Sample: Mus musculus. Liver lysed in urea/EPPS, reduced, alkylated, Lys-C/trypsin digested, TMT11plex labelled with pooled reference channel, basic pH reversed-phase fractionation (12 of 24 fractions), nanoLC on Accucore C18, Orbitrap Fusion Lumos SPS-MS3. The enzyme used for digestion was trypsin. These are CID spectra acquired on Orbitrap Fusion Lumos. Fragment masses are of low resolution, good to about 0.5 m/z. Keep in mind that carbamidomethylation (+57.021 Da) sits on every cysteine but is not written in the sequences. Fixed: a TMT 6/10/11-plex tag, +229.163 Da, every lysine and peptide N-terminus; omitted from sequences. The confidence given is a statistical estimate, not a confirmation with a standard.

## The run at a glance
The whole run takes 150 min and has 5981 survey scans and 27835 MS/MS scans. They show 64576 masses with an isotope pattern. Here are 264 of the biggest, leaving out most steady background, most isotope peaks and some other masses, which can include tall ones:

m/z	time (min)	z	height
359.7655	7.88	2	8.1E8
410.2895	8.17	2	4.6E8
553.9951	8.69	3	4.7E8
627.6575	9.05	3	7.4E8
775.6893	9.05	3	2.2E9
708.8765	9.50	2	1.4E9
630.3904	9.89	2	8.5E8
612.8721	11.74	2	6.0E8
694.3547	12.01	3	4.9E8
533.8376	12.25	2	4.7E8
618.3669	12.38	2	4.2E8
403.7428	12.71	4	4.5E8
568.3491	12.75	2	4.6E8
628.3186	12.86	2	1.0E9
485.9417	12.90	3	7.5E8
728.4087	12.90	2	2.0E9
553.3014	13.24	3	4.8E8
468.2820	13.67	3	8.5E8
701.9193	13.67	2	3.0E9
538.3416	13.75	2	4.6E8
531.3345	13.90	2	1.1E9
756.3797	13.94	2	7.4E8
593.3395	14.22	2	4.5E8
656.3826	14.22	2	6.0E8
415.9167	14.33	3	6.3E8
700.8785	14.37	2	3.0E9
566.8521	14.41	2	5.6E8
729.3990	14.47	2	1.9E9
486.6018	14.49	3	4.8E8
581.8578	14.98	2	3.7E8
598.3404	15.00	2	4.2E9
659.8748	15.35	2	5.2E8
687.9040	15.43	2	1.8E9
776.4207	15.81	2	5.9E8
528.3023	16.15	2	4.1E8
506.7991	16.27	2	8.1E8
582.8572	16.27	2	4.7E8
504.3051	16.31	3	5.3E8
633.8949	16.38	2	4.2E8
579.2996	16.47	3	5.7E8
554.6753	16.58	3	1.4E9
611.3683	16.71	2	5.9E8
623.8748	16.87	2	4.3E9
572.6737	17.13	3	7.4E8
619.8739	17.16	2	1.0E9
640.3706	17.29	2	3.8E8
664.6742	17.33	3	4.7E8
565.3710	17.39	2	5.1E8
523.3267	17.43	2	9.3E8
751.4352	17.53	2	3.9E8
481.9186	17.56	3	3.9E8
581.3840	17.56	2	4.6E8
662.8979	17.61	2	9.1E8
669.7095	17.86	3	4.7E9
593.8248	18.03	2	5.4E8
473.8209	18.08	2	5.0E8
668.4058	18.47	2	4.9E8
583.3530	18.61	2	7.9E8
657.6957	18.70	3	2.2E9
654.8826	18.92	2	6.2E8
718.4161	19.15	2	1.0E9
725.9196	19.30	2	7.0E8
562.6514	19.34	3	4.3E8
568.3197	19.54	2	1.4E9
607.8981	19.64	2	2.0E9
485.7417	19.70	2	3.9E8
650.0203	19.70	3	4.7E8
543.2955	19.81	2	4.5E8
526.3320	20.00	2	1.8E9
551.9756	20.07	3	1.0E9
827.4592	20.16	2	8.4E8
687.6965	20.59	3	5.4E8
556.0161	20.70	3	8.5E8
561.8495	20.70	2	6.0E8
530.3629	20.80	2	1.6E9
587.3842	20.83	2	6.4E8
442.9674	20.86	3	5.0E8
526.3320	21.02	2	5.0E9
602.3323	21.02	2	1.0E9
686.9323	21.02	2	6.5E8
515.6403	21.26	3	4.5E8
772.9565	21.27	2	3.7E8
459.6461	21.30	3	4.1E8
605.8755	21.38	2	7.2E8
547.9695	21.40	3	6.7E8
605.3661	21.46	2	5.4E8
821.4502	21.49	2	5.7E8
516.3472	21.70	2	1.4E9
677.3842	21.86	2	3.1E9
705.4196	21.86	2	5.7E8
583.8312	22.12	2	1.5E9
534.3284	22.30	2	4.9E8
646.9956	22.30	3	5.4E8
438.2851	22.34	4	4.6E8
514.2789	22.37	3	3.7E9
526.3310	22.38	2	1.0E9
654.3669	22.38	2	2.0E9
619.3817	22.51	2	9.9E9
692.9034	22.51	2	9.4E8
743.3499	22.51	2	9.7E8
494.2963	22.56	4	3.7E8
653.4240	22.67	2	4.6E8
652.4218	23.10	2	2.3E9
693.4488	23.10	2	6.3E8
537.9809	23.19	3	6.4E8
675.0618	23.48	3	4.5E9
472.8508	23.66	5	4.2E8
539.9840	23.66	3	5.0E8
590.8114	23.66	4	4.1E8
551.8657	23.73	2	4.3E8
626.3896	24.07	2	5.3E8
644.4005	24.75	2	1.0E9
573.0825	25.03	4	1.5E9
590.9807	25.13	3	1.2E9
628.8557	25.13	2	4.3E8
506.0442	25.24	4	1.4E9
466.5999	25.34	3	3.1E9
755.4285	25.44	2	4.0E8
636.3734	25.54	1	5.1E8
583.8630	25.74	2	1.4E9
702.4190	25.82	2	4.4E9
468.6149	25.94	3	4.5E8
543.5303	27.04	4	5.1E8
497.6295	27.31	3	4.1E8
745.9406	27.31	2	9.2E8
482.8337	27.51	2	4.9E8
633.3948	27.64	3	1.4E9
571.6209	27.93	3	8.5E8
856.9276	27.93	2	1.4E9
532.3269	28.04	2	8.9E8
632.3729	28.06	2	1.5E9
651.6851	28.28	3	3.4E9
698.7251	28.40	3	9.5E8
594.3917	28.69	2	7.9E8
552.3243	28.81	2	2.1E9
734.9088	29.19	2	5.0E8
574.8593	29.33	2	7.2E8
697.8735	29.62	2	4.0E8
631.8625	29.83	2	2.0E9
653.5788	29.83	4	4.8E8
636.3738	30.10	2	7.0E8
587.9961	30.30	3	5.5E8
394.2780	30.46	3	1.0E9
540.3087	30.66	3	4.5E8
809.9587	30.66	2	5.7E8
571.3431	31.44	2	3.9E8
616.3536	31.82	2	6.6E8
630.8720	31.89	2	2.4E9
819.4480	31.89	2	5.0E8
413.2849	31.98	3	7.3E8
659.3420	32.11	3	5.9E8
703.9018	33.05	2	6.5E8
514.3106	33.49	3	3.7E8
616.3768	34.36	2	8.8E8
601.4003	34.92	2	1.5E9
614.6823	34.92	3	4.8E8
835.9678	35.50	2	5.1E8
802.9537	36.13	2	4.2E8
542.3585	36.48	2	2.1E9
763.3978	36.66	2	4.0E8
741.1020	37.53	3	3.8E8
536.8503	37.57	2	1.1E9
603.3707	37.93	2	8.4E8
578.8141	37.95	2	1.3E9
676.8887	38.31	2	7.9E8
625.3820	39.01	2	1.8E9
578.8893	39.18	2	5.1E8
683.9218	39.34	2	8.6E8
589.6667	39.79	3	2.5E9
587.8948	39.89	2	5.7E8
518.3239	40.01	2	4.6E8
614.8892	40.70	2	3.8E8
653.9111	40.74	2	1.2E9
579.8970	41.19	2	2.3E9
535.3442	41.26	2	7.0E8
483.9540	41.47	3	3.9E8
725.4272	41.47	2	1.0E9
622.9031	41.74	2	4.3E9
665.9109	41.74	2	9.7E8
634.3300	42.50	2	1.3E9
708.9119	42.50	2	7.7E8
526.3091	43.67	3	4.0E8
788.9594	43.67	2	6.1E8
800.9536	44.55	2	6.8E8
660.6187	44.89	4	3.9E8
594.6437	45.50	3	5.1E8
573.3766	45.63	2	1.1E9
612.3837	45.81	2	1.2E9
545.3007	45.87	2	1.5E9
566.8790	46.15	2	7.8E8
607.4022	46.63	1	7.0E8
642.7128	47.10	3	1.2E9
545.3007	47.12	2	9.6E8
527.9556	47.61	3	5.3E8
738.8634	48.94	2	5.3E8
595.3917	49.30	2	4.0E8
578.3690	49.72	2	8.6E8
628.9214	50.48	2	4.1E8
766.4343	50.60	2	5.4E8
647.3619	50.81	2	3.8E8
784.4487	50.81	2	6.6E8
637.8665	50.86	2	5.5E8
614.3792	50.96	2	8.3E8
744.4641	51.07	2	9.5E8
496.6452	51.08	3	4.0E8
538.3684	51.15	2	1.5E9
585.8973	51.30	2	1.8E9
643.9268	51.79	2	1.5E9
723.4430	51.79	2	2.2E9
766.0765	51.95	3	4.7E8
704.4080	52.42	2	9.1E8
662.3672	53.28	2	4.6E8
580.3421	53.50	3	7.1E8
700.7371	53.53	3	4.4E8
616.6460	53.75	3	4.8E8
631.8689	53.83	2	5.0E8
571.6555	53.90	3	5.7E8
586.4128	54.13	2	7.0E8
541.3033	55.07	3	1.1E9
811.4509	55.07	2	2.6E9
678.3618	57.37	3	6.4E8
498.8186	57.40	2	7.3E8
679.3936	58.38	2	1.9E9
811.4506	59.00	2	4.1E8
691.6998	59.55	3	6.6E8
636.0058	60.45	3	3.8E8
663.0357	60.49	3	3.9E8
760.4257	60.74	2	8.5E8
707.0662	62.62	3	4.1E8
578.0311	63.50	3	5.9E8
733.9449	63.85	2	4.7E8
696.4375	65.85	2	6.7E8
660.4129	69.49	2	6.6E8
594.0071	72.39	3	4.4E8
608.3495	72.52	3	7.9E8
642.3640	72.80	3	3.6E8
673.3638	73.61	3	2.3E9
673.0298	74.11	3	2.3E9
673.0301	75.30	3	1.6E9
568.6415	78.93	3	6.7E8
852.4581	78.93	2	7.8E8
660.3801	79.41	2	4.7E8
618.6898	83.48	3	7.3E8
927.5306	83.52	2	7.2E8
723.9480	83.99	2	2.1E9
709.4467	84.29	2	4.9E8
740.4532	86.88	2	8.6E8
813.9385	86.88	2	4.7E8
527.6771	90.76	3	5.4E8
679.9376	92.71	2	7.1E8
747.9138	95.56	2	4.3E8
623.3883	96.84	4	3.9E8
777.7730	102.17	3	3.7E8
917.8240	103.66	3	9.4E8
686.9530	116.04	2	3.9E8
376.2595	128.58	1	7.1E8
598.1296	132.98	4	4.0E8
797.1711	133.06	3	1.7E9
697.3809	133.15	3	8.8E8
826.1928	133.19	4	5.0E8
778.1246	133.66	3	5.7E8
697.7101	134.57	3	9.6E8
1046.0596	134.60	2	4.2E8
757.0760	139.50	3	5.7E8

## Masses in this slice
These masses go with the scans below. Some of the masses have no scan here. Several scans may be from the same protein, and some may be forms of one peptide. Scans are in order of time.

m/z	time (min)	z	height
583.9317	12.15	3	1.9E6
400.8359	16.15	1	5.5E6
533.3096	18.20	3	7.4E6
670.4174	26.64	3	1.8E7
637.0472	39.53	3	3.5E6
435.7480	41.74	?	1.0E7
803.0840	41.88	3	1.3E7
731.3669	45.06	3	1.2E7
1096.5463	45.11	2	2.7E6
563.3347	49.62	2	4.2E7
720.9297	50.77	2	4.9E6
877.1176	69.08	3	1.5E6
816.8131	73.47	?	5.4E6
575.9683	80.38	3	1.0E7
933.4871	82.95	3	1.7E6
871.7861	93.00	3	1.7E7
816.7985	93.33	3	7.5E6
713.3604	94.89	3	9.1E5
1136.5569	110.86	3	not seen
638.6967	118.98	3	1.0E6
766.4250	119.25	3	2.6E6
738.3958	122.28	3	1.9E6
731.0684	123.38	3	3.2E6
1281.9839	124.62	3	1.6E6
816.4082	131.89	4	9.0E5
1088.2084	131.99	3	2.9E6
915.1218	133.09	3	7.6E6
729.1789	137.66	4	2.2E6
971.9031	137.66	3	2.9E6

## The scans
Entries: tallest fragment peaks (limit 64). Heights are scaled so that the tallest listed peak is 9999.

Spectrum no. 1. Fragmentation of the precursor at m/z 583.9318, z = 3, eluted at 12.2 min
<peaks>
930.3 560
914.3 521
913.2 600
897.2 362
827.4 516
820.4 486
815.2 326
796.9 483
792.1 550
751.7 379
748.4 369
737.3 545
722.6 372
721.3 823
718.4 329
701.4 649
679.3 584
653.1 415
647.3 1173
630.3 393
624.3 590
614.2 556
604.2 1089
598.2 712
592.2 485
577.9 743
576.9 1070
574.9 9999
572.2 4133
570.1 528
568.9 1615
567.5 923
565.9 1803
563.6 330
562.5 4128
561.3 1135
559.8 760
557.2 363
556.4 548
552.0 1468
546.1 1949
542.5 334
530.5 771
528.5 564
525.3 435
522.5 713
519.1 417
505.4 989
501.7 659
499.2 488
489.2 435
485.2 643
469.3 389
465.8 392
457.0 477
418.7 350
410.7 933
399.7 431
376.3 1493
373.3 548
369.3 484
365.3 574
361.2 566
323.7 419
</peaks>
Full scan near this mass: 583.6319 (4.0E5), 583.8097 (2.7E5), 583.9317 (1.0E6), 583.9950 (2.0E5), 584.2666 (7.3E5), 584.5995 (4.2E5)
Proposed peptide: TMVCVDNSEYM(ox)R
Probability correct: 90%
Next best: nothing close
Assignments: 410.7 b5 2+, 485.2 y3, 561.3 b3, 568.9 b8 2+, 614.2 y4, 721.3 b4, 820.4 b5, 930.3 y7

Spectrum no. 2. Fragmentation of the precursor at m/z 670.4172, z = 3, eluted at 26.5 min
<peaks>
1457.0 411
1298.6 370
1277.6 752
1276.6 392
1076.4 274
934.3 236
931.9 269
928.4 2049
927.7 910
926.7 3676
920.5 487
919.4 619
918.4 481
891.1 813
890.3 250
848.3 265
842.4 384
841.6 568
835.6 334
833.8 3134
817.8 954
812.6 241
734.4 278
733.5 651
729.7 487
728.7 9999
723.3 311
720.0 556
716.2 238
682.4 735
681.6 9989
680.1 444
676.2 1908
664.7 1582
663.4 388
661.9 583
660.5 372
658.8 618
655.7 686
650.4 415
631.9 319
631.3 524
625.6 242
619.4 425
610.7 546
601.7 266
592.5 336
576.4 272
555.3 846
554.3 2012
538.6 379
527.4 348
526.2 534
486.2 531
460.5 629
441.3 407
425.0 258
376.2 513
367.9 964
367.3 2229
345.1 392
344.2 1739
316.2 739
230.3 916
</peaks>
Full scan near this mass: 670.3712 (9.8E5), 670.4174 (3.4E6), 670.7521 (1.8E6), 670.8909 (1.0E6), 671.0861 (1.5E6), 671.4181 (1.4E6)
Proposed peptide: NPLPPSVGVADKK
Probability correct: 99%
Next best: nothing close
Assignments: 316.2 a1, 344.2 b1, 367.3 y2 2+, 376.2 y1, 441.3 b2, 526.2 a3, 538.6 y6 2+, 554.3 b3, 555.3 b3 isotope, 631.3 y8 2+, 664.7 prec-H2O 3+, 680.1 y9 2+, 728.7 y10 2+, 733.5 y2, 734.4 y2 isotope, 817.8 b12 2+, 833.8 y12 2+, 835.6 b6, 919.4 y4, 1276.6 b11

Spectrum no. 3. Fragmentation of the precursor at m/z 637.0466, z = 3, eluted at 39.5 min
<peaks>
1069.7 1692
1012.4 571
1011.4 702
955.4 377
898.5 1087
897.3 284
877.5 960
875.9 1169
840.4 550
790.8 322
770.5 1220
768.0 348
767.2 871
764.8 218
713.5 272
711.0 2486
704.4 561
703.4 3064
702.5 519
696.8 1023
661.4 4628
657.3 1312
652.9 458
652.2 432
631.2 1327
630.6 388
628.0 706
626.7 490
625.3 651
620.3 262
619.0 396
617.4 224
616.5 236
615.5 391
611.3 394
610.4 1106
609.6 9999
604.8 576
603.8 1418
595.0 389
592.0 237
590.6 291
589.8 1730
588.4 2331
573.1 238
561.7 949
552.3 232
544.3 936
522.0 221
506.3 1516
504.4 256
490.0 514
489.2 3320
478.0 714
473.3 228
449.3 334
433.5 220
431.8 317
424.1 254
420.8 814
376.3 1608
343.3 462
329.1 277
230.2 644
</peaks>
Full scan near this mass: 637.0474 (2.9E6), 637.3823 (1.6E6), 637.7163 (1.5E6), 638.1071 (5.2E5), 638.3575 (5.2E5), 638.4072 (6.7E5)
Proposed peptide: VSQILQGGGHDVIK
Probability correct: 99%
Next best: nothing close
Assignments: 376.3 y1, 420.8 y5 2+, 489.2 y2, 506.3 y8 2+, 544.3 b3, 588.4 y3, 603.8 b10 2+, 631.2 prec-H2O 3+, 657.3 b4, 661.4 b11 2+, 703.4 y4, 704.4 y4 isotope, 711.0 b12 2+, 767.2 b13 2+, 770.5 b5, 790.8 y13 2+, 840.4 y5, 898.5 b6, 1069.7 b9

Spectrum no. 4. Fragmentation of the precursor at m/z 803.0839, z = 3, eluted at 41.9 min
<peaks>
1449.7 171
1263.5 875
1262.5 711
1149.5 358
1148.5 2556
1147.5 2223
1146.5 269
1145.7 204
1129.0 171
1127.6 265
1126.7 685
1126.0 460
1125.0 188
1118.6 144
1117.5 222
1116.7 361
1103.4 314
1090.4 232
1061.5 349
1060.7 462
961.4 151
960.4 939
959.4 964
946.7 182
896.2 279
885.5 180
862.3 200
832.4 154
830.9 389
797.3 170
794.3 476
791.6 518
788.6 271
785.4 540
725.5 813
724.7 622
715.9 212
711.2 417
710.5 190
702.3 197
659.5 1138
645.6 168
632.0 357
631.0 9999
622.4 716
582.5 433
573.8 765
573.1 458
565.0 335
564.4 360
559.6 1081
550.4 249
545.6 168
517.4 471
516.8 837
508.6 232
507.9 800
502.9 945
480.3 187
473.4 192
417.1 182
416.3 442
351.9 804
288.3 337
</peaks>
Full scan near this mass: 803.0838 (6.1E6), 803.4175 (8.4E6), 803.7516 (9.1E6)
Proposed peptide: KDENSINGMPNMTVELR isolated at M+1
Probability correct: 80%
Next best: nothing close
Assignments: 288.3 y2, 351.9 b2 2+, 416.3 b3 2+, 507.9 b5-H2O 2+, 516.8 b5 2+, 559.6 a1, 622.4 y11-H2O 2+, 724.7 b9 2+, 788.6 y14 2+, 862.3 y7, 959.4 y8, 1090.4 y9, 1116.7 b16 2+, 1145.7 b6, 1147.5 y10

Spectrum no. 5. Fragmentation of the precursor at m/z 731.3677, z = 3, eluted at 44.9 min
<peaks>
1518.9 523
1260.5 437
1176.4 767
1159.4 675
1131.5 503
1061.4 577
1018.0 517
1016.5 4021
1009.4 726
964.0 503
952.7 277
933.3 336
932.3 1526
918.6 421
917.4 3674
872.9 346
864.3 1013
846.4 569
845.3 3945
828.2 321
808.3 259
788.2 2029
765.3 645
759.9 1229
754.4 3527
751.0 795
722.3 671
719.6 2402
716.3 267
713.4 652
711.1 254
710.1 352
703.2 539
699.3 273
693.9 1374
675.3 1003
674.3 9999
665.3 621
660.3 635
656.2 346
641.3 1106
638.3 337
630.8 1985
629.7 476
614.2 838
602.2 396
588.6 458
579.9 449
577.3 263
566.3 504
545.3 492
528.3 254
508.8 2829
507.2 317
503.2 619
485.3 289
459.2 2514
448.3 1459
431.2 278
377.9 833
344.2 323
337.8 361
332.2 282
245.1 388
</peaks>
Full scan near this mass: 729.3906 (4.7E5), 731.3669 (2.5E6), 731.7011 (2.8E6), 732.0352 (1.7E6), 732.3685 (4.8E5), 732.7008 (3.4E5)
Proposed peptide: PSNILYVDESGNPECLR
Probability correct: 99%
Next best: nothing close
Assignments: 337.8 y5 2+, 377.9 b5 2+, 431.2 y3-NH3, 448.3 y3, 459.2 b6 2+, 508.8 b7 2+, 528.3 b3, 566.3 b8 2+, 577.3 y4, 588.6 y10 2+, 630.8 b9 2+, 638.3 y11 2+, 641.3 b4, 656.2 y5-H2O, 665.3 b10-H2O 2+, 674.3 y5, 675.3 y5 isotope, 693.9 b11-H2O 2+, 719.6 y12 2+, 751.0 b12-H2O 2+, 754.4 b5, 759.9 b12 2+, 788.2 y6, 845.3 y7, 846.4 y7 isotope, 864.3 b14-H2O 2+ or b14-NH3 2+, 872.9 b14 2+, 917.4 b6, 932.3 y8, 1009.4 b16 2+, 1016.5 b7, 1061.4 y9, 1131.5 b8, 1159.4 y10-NH3, 1176.4 y10, 1260.5 b9

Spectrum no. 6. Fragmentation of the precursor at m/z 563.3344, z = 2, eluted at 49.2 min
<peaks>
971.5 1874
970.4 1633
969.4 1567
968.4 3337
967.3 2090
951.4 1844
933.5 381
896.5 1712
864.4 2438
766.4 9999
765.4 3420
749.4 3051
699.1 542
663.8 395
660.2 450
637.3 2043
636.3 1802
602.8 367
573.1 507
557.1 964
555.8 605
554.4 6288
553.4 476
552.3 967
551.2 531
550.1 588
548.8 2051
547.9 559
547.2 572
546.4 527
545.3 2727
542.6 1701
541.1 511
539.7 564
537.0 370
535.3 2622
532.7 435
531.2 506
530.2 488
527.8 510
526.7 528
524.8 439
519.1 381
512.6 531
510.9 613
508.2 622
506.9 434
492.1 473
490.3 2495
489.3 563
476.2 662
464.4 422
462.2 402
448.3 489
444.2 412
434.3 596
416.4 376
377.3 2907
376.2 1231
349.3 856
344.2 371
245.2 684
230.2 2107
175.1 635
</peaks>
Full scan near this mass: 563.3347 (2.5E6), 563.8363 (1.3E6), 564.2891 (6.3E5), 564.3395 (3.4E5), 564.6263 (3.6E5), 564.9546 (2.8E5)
Proposed peptide: FLFQVSR
Probability correct: 99%
Next best: nothing close
Assignments: 175.1 y1, 344.2 y3-NH3, 349.3 a1, 377.3 b1, 462.2 a2, 489.3 y4, 490.3 b2, 554.4 prec-H2O 2+, 636.3 y5, 637.3 b3, 749.4 y6, 765.4 b4, 864.4 b5, 933.5 b6-H2O, 951.4 b6

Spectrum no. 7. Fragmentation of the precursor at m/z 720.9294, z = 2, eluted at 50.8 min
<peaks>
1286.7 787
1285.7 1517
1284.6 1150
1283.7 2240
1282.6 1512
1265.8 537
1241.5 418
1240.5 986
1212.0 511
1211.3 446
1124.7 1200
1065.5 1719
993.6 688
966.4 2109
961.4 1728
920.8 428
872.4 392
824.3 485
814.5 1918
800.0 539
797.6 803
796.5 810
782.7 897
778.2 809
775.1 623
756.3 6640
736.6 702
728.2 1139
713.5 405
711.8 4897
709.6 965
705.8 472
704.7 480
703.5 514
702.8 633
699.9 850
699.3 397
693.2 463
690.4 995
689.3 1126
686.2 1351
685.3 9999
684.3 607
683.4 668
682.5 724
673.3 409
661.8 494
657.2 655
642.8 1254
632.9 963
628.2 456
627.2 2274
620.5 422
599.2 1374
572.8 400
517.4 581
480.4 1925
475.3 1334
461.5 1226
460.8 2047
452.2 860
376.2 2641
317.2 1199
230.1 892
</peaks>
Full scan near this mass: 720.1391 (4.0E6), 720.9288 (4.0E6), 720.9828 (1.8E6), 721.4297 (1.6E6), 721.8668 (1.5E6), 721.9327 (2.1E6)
Proposed peptide: SYFEPLVK
Probability correct: 99%
Next best: nothing close
Assignments: 317.2 b1, 376.2 y1, 452.2 a2, 475.3 y2, 480.4 b2, 599.2 a3, 627.2 b3, 628.2 b3 isotope, 685.3 y4, 686.2 y4 isotope, 711.8 prec-H2O 2+, 756.3 b4, 796.5 y5-H2O, 814.5 y5, 961.4 y6, 966.4 b6, 1065.5 b7, 1124.7 y7

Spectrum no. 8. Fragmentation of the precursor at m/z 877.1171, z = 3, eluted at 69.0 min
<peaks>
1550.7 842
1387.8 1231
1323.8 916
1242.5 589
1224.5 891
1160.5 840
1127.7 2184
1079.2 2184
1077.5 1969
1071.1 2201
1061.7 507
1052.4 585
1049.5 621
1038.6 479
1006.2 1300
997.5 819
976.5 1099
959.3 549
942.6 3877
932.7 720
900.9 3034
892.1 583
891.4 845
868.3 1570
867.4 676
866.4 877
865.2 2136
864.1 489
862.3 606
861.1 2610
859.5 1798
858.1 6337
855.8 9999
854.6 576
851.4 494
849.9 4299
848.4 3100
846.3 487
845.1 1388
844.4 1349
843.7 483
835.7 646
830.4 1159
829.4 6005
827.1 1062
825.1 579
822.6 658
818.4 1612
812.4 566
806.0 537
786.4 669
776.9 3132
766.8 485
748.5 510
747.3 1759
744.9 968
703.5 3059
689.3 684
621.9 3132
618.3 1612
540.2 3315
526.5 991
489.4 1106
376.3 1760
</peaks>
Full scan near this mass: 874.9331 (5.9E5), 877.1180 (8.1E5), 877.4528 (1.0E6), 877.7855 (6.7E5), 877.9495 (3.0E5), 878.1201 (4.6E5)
Proposed peptide: INAWDLHYYM(ox)TQTEELK
Probability correct: 99%
Next best: nothing close
Assignments: 376.3 y1, 489.4 y2, 540.2 b7 2+, 618.3 y3, 621.9 b8 2+, 703.5 b9 2+, 747.3 y4, 766.8 y10-H2O 2+, 776.9 b10 2+, 812.4 b5-NH3, 818.4 b11-H2O 2+, 827.1 b11 2+, 829.4 b5, 844.4 y11 2+, 848.4 y5, 891.4 b12 2+, 900.9 y12 2+, 959.3 y6-NH3, 976.5 y6, 997.5 b14-H2O 2+, 1006.2 b14 2+, 1071.1 b15 2+, 1077.5 y7, 1127.7 b16 2+, 1224.5 y8, 1242.5 b8, 1550.7 y10

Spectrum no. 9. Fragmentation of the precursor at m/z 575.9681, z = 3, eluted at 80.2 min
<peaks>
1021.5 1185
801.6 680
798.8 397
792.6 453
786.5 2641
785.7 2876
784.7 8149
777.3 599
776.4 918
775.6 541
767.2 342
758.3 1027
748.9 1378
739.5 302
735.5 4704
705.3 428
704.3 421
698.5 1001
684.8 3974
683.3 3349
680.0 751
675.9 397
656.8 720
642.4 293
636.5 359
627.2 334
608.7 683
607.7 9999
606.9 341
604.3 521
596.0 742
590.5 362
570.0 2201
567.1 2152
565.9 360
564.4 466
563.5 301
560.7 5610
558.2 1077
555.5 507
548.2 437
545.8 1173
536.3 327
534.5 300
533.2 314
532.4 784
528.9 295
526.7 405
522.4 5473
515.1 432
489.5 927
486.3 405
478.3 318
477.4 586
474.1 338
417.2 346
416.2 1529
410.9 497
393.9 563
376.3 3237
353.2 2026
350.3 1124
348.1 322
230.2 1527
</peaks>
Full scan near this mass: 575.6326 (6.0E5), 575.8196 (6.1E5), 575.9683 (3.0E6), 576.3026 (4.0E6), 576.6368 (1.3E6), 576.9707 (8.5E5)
Proposed peptide: unidentified

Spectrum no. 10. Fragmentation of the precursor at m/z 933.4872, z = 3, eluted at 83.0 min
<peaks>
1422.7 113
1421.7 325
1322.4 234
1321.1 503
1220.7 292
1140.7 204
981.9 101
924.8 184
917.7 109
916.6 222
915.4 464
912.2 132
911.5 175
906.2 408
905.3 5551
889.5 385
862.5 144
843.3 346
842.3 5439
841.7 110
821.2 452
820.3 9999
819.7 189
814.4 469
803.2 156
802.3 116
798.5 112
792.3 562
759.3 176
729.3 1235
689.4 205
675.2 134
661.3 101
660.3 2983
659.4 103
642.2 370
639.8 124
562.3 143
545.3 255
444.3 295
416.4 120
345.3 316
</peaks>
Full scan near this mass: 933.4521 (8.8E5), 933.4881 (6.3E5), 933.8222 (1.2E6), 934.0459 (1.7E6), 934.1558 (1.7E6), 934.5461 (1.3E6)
Proposed peptide: ECPSRPPQPVPNSSSLLGSLFGSR
Probability correct: 90%
Next best: nothing close
Assignments: 689.4 b10 2+, 729.3 b11-H2O 2+ or b11-NH3 2+, 814.4 y23 3+, 842.3 b5-NH3, 843.3 b5-NH3 isotope, 1140.7 y22 2+, 1220.7 y23 2+, 1421.7 y14, 1422.7 y14 isotope

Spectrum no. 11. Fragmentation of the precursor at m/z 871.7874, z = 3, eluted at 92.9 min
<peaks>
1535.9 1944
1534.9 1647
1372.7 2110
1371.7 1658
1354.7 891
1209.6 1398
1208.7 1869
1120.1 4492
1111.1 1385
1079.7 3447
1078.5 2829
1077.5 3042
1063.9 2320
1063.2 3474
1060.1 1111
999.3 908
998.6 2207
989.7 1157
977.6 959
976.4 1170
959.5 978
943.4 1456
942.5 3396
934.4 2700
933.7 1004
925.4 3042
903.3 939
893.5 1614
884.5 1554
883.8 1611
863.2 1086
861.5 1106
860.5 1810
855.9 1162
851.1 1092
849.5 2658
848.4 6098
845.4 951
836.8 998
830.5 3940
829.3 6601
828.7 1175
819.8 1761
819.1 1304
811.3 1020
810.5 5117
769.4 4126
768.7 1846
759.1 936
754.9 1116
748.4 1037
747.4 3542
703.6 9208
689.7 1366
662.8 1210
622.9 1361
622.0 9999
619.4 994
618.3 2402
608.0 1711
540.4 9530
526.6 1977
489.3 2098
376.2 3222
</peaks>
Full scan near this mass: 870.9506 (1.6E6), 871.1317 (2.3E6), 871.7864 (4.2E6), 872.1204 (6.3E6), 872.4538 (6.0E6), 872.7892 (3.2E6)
Against scan 8, this peptide measures about 15.99 Da lighter. The peaks in common include that scan's b9 2+, y1, y2, y3, y4, y5, y6 and y7. Moved by the same mass, divided by the ion's charge: that scan's b10 2+ to 768.7, b14 2+ to 998.6, b15 2+ to 1063.2, y8 to 1208.7, y11 2+ to 836.8.
Proposed peptide: INAWDLHYYMTQTEELK
Probability correct: 99%
Next best: nothing close
Assignments: 376.2 y1, 489.3 y2, 540.4 b7 2+, 618.3 y3, 619.4 y3 isotope, 622.0 b8 2+, 703.6 b9 2+, 747.4 y4, 748.4 y4 isotope, 768.7 b10 2+, 810.5 b11-H2O 2+, 819.8 b11 2+, 829.3 b5, 830.5 b5 isotope, 836.8 y11 2+, 848.4 y5, 849.5 y5 isotope, 883.8 b12 2+ or y12-H2O 2+, 934.4 b13 2+, 942.5 b6, 943.4 b6 isotope, 959.5 y6-NH3, 976.4 y6, 998.6 b14 2+, 1063.2 b15 2+, 1077.5 y7, 1208.7 y8, 1209.6 y8 isotope, 1371.7 y9

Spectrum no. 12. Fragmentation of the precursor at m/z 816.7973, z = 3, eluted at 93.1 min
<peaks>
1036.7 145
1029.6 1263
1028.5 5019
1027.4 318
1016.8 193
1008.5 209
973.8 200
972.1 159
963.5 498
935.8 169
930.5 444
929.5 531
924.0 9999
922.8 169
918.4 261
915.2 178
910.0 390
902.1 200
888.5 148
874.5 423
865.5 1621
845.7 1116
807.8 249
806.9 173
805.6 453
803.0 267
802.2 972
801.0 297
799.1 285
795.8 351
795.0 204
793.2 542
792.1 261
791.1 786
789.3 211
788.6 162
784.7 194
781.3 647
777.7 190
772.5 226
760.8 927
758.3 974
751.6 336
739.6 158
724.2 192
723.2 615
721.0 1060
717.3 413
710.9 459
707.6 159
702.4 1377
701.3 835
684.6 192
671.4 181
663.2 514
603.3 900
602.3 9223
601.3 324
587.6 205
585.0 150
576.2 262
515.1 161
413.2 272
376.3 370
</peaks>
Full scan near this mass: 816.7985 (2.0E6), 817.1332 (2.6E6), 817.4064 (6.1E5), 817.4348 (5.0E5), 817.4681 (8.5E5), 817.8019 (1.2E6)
Proposed peptide: PQYVVLVPSEVYSGVPEK
Probability correct: 99%
Next best: nothing close
Assignments: 376.3 y1, 601.3 b3-NH3, 602.3 y3, 603.3 y3 isotope, 701.3 y4, 702.4 y11-NH3 2+ or y11-H2O 2+, 710.9 y11 2+, 717.3 b4, 721.0 b11 2+, 758.3 y5, 760.8 y12 2+, 802.2 b12 2+, 845.7 b13 2+, 865.5 b14-H2O 2+, 874.5 b14 2+, 924.0 b15 2+, 929.5 b6, 1008.5 y7, 1028.5 b7, 1029.6 b7 isotope

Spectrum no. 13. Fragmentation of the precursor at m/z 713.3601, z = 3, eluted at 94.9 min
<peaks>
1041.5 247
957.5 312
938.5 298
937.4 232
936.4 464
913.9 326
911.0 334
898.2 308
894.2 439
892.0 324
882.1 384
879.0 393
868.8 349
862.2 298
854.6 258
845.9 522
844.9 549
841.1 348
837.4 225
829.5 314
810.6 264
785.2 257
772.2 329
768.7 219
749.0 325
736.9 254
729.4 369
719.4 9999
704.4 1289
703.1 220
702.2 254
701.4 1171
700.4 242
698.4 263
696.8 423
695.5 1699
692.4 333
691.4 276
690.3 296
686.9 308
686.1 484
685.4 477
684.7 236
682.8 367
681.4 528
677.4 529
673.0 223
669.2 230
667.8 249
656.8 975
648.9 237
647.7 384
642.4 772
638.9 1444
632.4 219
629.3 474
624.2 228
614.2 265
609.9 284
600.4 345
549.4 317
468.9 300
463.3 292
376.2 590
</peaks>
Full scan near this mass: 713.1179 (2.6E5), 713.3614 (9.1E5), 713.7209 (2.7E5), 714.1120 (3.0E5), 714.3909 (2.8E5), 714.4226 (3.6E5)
Proposed peptide: SLWDYFSQNSW(diox)SK
Probability correct: 90%
Next best: nothing close
Assignments: 376.2 y1, 681.4 y3, 695.5 y9-H2O 2+, 704.4 y9 2+, 1041.5 b6

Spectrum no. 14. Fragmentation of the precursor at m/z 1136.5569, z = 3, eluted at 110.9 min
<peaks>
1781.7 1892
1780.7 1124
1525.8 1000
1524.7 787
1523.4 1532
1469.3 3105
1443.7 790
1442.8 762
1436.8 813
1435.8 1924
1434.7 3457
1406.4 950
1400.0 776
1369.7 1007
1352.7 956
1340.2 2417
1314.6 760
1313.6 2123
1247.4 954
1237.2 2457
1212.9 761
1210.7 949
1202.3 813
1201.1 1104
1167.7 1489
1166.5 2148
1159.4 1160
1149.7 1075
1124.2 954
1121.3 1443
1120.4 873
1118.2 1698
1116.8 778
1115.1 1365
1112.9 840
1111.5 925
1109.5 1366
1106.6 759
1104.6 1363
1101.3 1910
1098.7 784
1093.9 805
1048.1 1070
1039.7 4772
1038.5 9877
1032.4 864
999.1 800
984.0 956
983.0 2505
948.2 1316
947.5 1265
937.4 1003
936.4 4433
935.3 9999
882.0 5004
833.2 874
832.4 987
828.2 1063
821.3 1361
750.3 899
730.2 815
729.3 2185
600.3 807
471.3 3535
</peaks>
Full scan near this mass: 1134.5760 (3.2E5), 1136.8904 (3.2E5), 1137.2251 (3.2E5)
Proposed peptide: no reliable match

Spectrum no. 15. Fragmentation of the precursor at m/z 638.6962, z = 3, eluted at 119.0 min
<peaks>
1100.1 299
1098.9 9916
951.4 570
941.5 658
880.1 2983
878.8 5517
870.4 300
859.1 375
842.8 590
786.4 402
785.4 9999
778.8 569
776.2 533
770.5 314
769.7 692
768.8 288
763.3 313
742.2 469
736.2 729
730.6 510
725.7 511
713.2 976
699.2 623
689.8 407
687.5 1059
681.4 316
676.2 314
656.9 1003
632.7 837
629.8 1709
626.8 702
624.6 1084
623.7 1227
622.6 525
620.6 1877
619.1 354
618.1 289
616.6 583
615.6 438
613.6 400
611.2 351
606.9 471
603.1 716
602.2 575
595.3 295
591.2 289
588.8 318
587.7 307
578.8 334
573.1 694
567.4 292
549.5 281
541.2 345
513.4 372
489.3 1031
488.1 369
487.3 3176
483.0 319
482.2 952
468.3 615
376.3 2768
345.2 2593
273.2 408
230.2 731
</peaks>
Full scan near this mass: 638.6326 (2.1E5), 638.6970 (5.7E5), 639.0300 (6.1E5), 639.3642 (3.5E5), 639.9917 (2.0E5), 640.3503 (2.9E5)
Proposed peptide: DPVTGIEYWIIK and a sodium ion in place of a proton (+21.982 Da), position not fixed by the fragments
Probability correct: 90%
Next best: nothing close
Assignments: 345.2 b1, 376.3 y1, 482.2 b7 2+, 489.3 y2, 541.2 b3, 632.7 prec-H2O 3+, 656.9 b9 2+, 681.4 b5-H2O, 687.5 y9 2+, 699.2 b5, 713.2 b10 2+, 785.4 y11 2+

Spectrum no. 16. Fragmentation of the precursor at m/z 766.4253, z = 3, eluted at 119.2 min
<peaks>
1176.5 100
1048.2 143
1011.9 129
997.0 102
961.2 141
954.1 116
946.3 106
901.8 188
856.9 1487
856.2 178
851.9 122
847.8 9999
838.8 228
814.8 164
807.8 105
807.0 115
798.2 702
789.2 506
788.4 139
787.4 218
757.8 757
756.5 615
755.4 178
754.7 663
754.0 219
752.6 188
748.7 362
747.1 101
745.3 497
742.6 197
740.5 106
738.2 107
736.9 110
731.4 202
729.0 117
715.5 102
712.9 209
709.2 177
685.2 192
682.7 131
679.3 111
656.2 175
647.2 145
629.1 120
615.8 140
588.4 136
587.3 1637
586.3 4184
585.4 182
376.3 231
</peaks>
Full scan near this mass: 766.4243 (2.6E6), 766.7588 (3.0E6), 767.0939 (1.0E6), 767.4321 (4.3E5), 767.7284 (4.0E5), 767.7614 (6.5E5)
Proposed peptide: QEGPFFLDFNSTVPIK
Probability correct: 90%
Next best: nothing close
Assignments: 376.3 y1, 586.3 y3, 587.3 y3 isotope, 712.9 b10 2+, 756.5 b11 2+, 847.8 b13-H2O 2+, 856.9 b13 2+

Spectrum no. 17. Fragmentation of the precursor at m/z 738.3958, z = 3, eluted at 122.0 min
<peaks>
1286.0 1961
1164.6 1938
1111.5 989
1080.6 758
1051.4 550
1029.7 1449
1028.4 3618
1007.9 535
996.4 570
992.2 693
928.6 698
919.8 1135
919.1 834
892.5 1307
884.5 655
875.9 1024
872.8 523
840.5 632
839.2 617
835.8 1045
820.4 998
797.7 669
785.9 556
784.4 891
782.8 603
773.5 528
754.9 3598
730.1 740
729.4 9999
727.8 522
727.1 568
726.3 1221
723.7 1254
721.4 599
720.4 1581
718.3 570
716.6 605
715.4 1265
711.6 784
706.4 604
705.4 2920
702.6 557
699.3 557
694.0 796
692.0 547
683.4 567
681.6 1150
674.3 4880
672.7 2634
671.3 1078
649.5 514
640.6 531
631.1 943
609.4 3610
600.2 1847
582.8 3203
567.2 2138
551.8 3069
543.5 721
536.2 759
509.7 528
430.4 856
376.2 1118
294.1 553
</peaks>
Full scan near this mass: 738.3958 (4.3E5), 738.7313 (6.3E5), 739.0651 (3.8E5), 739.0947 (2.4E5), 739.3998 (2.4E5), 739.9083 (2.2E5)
Proposed peptide: AELGALPDDFIDSLEK with a sodium ion in place of a proton (+21.982 Da); the site is not settled
Probability correct: 90%
Next best: nothing close
Assignments: 376.2 y1, 430.4 b2, 543.5 b3, 551.8 y7 2+, 609.4 y8 2+, 671.3 b5, 705.4 y4, 706.4 y4 isotope, 715.4 y10 2+, 754.9 b12 2+, 784.4 b6, 835.8 y13 2+, 892.5 y14 2+, 919.8 b15 2+, 996.4 b8, 1111.5 b9

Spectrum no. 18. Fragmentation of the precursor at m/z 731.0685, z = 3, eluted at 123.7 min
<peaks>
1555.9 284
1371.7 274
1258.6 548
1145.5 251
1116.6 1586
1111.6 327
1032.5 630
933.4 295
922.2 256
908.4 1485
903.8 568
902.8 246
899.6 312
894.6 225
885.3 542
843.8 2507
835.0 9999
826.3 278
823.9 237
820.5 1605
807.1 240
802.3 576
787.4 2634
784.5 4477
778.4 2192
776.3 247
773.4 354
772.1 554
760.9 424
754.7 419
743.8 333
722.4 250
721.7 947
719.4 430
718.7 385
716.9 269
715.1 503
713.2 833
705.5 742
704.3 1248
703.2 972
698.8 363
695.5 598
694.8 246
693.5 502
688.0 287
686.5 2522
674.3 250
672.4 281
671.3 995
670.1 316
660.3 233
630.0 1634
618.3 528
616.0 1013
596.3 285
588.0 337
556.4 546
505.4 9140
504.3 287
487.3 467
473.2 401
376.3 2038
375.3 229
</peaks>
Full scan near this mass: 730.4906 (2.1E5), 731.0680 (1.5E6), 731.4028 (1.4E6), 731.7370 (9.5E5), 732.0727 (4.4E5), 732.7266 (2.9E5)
Relative to scan 17, this peptide measures about 21.98 Da lighter. Recurring here: scan 17's b5, b6, b9 and y1. Shifted by that mass, divided by the ion's charge: that scan's b12 2+ to 743.8, b15 2+ to 908.4, y10 2+ to 704.3.
Proposed peptide: AELGALPDDFIDSLEK
Probability correct: 99%
Next best: nothing close
Assignments: 376.3 y1, 487.3 y2-H2O, 505.4 y2, 556.4 b9 2+, 618.3 y3, 630.0 b10 2+, 671.3 b5, 672.4 b5 isotope, 686.5 b11 2+, 704.3 y10 2+, 743.8 b12 2+, 760.9 y11 2+, 778.4 b13-H2O 2+, 784.5 b6, 787.4 b13 2+ or y12-H2O 2+, 820.5 y5, 835.0 b14-H2O 2+, 843.8 b14 2+, 908.4 b15 2+, 933.4 y6, 1111.6 b9, 1258.6 b10, 1371.7 b11, 1555.9 b13-H2O

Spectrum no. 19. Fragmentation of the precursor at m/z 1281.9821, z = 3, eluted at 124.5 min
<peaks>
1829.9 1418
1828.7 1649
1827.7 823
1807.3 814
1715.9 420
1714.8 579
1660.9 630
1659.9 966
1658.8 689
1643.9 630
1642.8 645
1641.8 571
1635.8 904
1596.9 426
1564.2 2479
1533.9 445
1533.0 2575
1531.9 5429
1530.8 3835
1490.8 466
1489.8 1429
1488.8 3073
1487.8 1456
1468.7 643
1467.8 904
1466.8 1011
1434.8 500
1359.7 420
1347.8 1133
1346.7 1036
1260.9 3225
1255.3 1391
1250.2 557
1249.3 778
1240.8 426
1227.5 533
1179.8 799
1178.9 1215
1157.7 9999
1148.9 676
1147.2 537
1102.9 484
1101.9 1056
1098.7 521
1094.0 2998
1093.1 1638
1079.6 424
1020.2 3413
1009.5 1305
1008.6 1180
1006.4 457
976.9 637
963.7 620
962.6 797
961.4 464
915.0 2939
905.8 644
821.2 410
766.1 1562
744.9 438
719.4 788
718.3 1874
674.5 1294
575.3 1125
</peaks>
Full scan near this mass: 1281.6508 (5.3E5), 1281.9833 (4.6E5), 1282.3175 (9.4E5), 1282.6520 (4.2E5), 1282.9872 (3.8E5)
Proposed peptide: FILDGWHEMEPEN(deam)PLFQPSPSM(ox)NNLVAQK
Probability correct: 40%
Next best: FILDGWHEMEPENPLFQPSPSM(ox)NNLVAQK isolated at M+1 (prob. 35%)
Assignments (best match): 575.3 y3, 674.5 y4, 718.3 b4, 719.4 b4 isotope, 766.1 y12 2+, 915.0 b13 2+, 961.4 b6, 1008.6 y16 2+, 1020.2 b15 2+, 1094.0 b16 2+, 1098.7 b7, 1157.7 b17 2+, 1178.9 y19 2+, 1227.5 b8, 1346.7 y10, 1487.8 b10, 1530.8 y12, 1564.2 y25 2+, 1641.8 y13-NH3, 1642.8 y13-NH3 isotope, 1658.8 y13, 1828.7 b13, 1829.9 b13 isotope

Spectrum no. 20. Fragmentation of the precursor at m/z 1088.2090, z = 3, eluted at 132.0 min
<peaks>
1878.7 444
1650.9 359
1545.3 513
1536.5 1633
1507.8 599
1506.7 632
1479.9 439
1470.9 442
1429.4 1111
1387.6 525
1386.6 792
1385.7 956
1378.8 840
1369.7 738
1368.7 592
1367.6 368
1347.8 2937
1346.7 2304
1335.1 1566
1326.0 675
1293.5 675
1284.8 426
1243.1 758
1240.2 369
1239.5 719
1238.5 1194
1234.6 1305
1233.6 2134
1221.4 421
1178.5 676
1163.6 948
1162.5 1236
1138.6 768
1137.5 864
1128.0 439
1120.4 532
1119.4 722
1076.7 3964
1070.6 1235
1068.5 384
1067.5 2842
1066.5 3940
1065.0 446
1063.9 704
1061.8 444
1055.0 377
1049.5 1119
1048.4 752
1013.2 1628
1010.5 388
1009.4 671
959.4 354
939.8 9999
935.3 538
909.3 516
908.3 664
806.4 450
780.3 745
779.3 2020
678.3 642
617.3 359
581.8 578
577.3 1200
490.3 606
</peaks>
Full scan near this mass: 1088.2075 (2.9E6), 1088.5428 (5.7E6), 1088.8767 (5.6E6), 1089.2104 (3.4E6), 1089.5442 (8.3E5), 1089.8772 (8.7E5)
Proposed peptide: SDFNLENLAICGSNLFTAGTETTSTTLR
Probability correct: 99%
Next best: nothing close
Assignments: 490.3 y4, 577.3 y5, 678.3 y6, 779.3 y7, 780.3 y7 isotope, 806.4 b5, 935.3 b6, 939.8 b15 2+, 959.4 y18 2+, 1009.4 y9, 1010.5 y9 isotope, 1013.2 b16 2+, 1048.4 y10-H2O, 1049.5 b7, 1066.5 y10, 1067.5 y10 isotope, 1137.5 y11, 1138.6 y11 isotope, 1162.5 b8, 1163.6 b8 isotope, 1233.6 b9 or b21-H2O 2+, 1238.5 y12, 1239.5 y12 isotope, 1335.1 b23-H2O 2+ or b23-NH3 2+, 1346.7 b10, 1367.6 y13-H2O, 1368.7 y13-NH3, 1385.7 y13, 1386.6 y13 isotope, 1506.7 b11, 1507.8 b11 isotope

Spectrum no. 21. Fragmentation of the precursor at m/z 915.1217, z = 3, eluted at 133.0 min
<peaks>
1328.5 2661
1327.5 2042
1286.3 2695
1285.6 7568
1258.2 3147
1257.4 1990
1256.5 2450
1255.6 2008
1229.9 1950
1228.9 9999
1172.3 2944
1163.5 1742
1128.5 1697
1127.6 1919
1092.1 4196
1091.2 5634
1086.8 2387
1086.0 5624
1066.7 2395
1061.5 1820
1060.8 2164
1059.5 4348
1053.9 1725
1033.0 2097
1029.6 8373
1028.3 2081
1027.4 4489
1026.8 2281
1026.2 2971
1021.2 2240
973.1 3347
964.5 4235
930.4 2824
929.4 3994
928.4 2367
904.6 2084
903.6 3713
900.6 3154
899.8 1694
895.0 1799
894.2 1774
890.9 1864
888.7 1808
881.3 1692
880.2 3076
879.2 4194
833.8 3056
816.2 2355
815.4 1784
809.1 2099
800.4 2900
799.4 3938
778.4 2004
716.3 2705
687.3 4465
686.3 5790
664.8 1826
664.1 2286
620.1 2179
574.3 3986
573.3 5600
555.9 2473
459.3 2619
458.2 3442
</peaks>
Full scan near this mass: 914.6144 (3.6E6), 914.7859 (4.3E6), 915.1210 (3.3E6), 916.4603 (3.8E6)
Proposed peptide: ELDEYFTQAN(deam)DQMEIIDGLIR
Probability correct: 30%
Next best: ELDEYFTQANDQMEIIDGLIR isolated at M+1 (prob. 25%); ELDEYFTQANDQ(deam)MEIIDGLIR (prob. 25%); ELDEYFTQ(deam)ANDQMEIIDGLIR (prob. 10%)
Assignments (best match): 458.2 y4, 573.3 y5, 686.3 y6, 716.3 b4, 799.4 y7, 809.1 y14 2+, 833.8 b12-H2O 2+, 879.2 b5, 928.4 y8, 973.1 b14 2+, 1029.6 b15 2+, 1059.5 y9, 1086.0 b16 2+, 1127.6 b7 or y19-H2O 2+, 1172.3 b18 2+, 1228.9 b19 2+, 1255.6 b8, 1285.6 b20 2+

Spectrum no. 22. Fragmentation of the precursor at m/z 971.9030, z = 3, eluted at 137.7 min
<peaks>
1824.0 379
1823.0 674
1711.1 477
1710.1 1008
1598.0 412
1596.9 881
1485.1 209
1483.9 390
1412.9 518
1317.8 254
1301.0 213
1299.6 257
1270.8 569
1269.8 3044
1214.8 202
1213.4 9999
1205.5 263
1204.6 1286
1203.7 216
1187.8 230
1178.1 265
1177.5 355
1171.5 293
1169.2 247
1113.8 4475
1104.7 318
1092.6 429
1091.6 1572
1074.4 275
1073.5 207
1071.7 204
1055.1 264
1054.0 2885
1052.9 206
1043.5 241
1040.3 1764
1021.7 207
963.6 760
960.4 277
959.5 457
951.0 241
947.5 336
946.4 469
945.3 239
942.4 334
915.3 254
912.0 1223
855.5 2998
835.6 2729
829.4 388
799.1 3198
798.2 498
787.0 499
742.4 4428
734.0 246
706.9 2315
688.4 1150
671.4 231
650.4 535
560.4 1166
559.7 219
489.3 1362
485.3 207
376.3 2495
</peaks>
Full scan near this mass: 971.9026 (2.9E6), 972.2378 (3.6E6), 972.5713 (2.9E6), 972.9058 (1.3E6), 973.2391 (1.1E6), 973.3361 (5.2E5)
Proposed peptide: AALSSQQQQQLALLLQQFQALK
Probability correct: 99%
Next best: nothing close
Assignments: 376.3 y1, 485.3 b3, 489.3 y2, 560.4 y3, 671.4 y4-NH3, 688.4 y4, 706.9 b11 2+, 742.4 b12 2+, 799.1 b13 2+, 835.6 y5, 855.5 b14 2+, 912.0 b15 2+, 915.3 b7, 963.6 y6, 1040.3 b17 2+, 1043.5 b8, 1091.6 y7, 1092.6 y7 isotope, 1104.7 b18-H2O 2+, 1113.8 b18 2+, 1187.8 y8-NH3, 1204.6 y8, 1205.5 y8 isotope, 1213.4 b20 2+, 1269.8 b21 2+, 1299.6 b10, 1317.8 y9, 1483.9 b12, 1485.1 b12 isotope, 1596.9 b13, 1598.0 b13 isotope, 1710.1 b14, 1711.1 b14 isotope, 1823.0 b15, 1824.0 b15 isotope

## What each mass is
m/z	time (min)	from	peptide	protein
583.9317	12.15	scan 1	TMVCVDNSEYM(ox)R	Psmd4
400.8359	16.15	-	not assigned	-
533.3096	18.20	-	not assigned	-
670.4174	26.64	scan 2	NPLPPSVGVADKK	Serbp1
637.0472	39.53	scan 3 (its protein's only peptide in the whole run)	VSQILQGGGHDVIK	Ugt3a1 (rests on one peptide)
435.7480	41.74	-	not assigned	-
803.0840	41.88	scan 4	KDENSINGMPNMTVELR isolated at M+1 (uncertain)	Agl, if the peptide is right
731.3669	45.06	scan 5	PSNILYVDESGNPECLR	Rps6ka1
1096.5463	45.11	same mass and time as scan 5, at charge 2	PSNILYVDESGNPECLR	Rps6ka1
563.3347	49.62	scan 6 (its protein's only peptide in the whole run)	FLFQVSR	C8g (rests on one peptide)
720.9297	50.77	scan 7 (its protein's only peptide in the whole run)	SYFEPLVK	Mcm10 (rests on one peptide)
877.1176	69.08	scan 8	INAWDLHYYM(ox)TQTEELK	Nln
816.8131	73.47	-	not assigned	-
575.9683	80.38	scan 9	not assigned	-
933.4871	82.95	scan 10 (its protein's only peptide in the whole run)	ECPSRPPQPVPNSSSLLGSLFGSR	Iqsec1 (rests on one peptide)
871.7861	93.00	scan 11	INAWDLHYYMTQTEELK	Nln
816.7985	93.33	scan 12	PQYVVLVPSEVYSGVPEK	Pzp
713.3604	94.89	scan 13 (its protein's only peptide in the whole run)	SLWDYFSQNSW(diox)SK	Apoa5 (rests on one peptide)
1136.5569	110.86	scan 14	not assigned	-
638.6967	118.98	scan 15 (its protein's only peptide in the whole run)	DPVTGIEYWIIK and a sodium ion in place of a proton (+21.982 Da), position not fixed by the fragments	Ctsc (rests on one peptide)
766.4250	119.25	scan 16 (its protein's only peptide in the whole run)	QEGPFFLDFNSTVPIK	Capn7 (rests on one peptide)
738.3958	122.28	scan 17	AELGALPDDFIDSLEK plus a sodium ion in place of a proton (+21.982 Da), site not determined	Nln
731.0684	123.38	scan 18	AELGALPDDFIDSLEK	Nln
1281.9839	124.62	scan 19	FILDGWHEMEPEN(deam)PLFQPSPSM(ox)NNLVAQK (only a guess)	Hadh, if the peptide is right
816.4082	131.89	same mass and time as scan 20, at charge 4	SDFNLENLAICGSNLFTAGTETTSTTLR	Cyp2c23
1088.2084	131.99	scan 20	SDFNLENLAICGSNLFTAGTETTSTTLR	Cyp2c23
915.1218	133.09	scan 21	ELDEYFTQAN(deam)DQMEIIDGLIR (uncertain)	Dsp
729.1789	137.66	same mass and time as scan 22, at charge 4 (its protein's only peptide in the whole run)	AALSSQQQQQLALLLQQFQALK	Gigyf2 (rests on one peptide)
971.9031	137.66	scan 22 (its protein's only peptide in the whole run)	AALSSQQQQQLALLLQQFQALK	Gigyf2 (rests on one peptide)

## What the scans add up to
- Scans 8, 11, 17 and 18: 2 peptides of Neurolysin, mitochondrial (Nln, Q91YP2). These scans cover residues 218-233 and 356-372 of its 704 residues.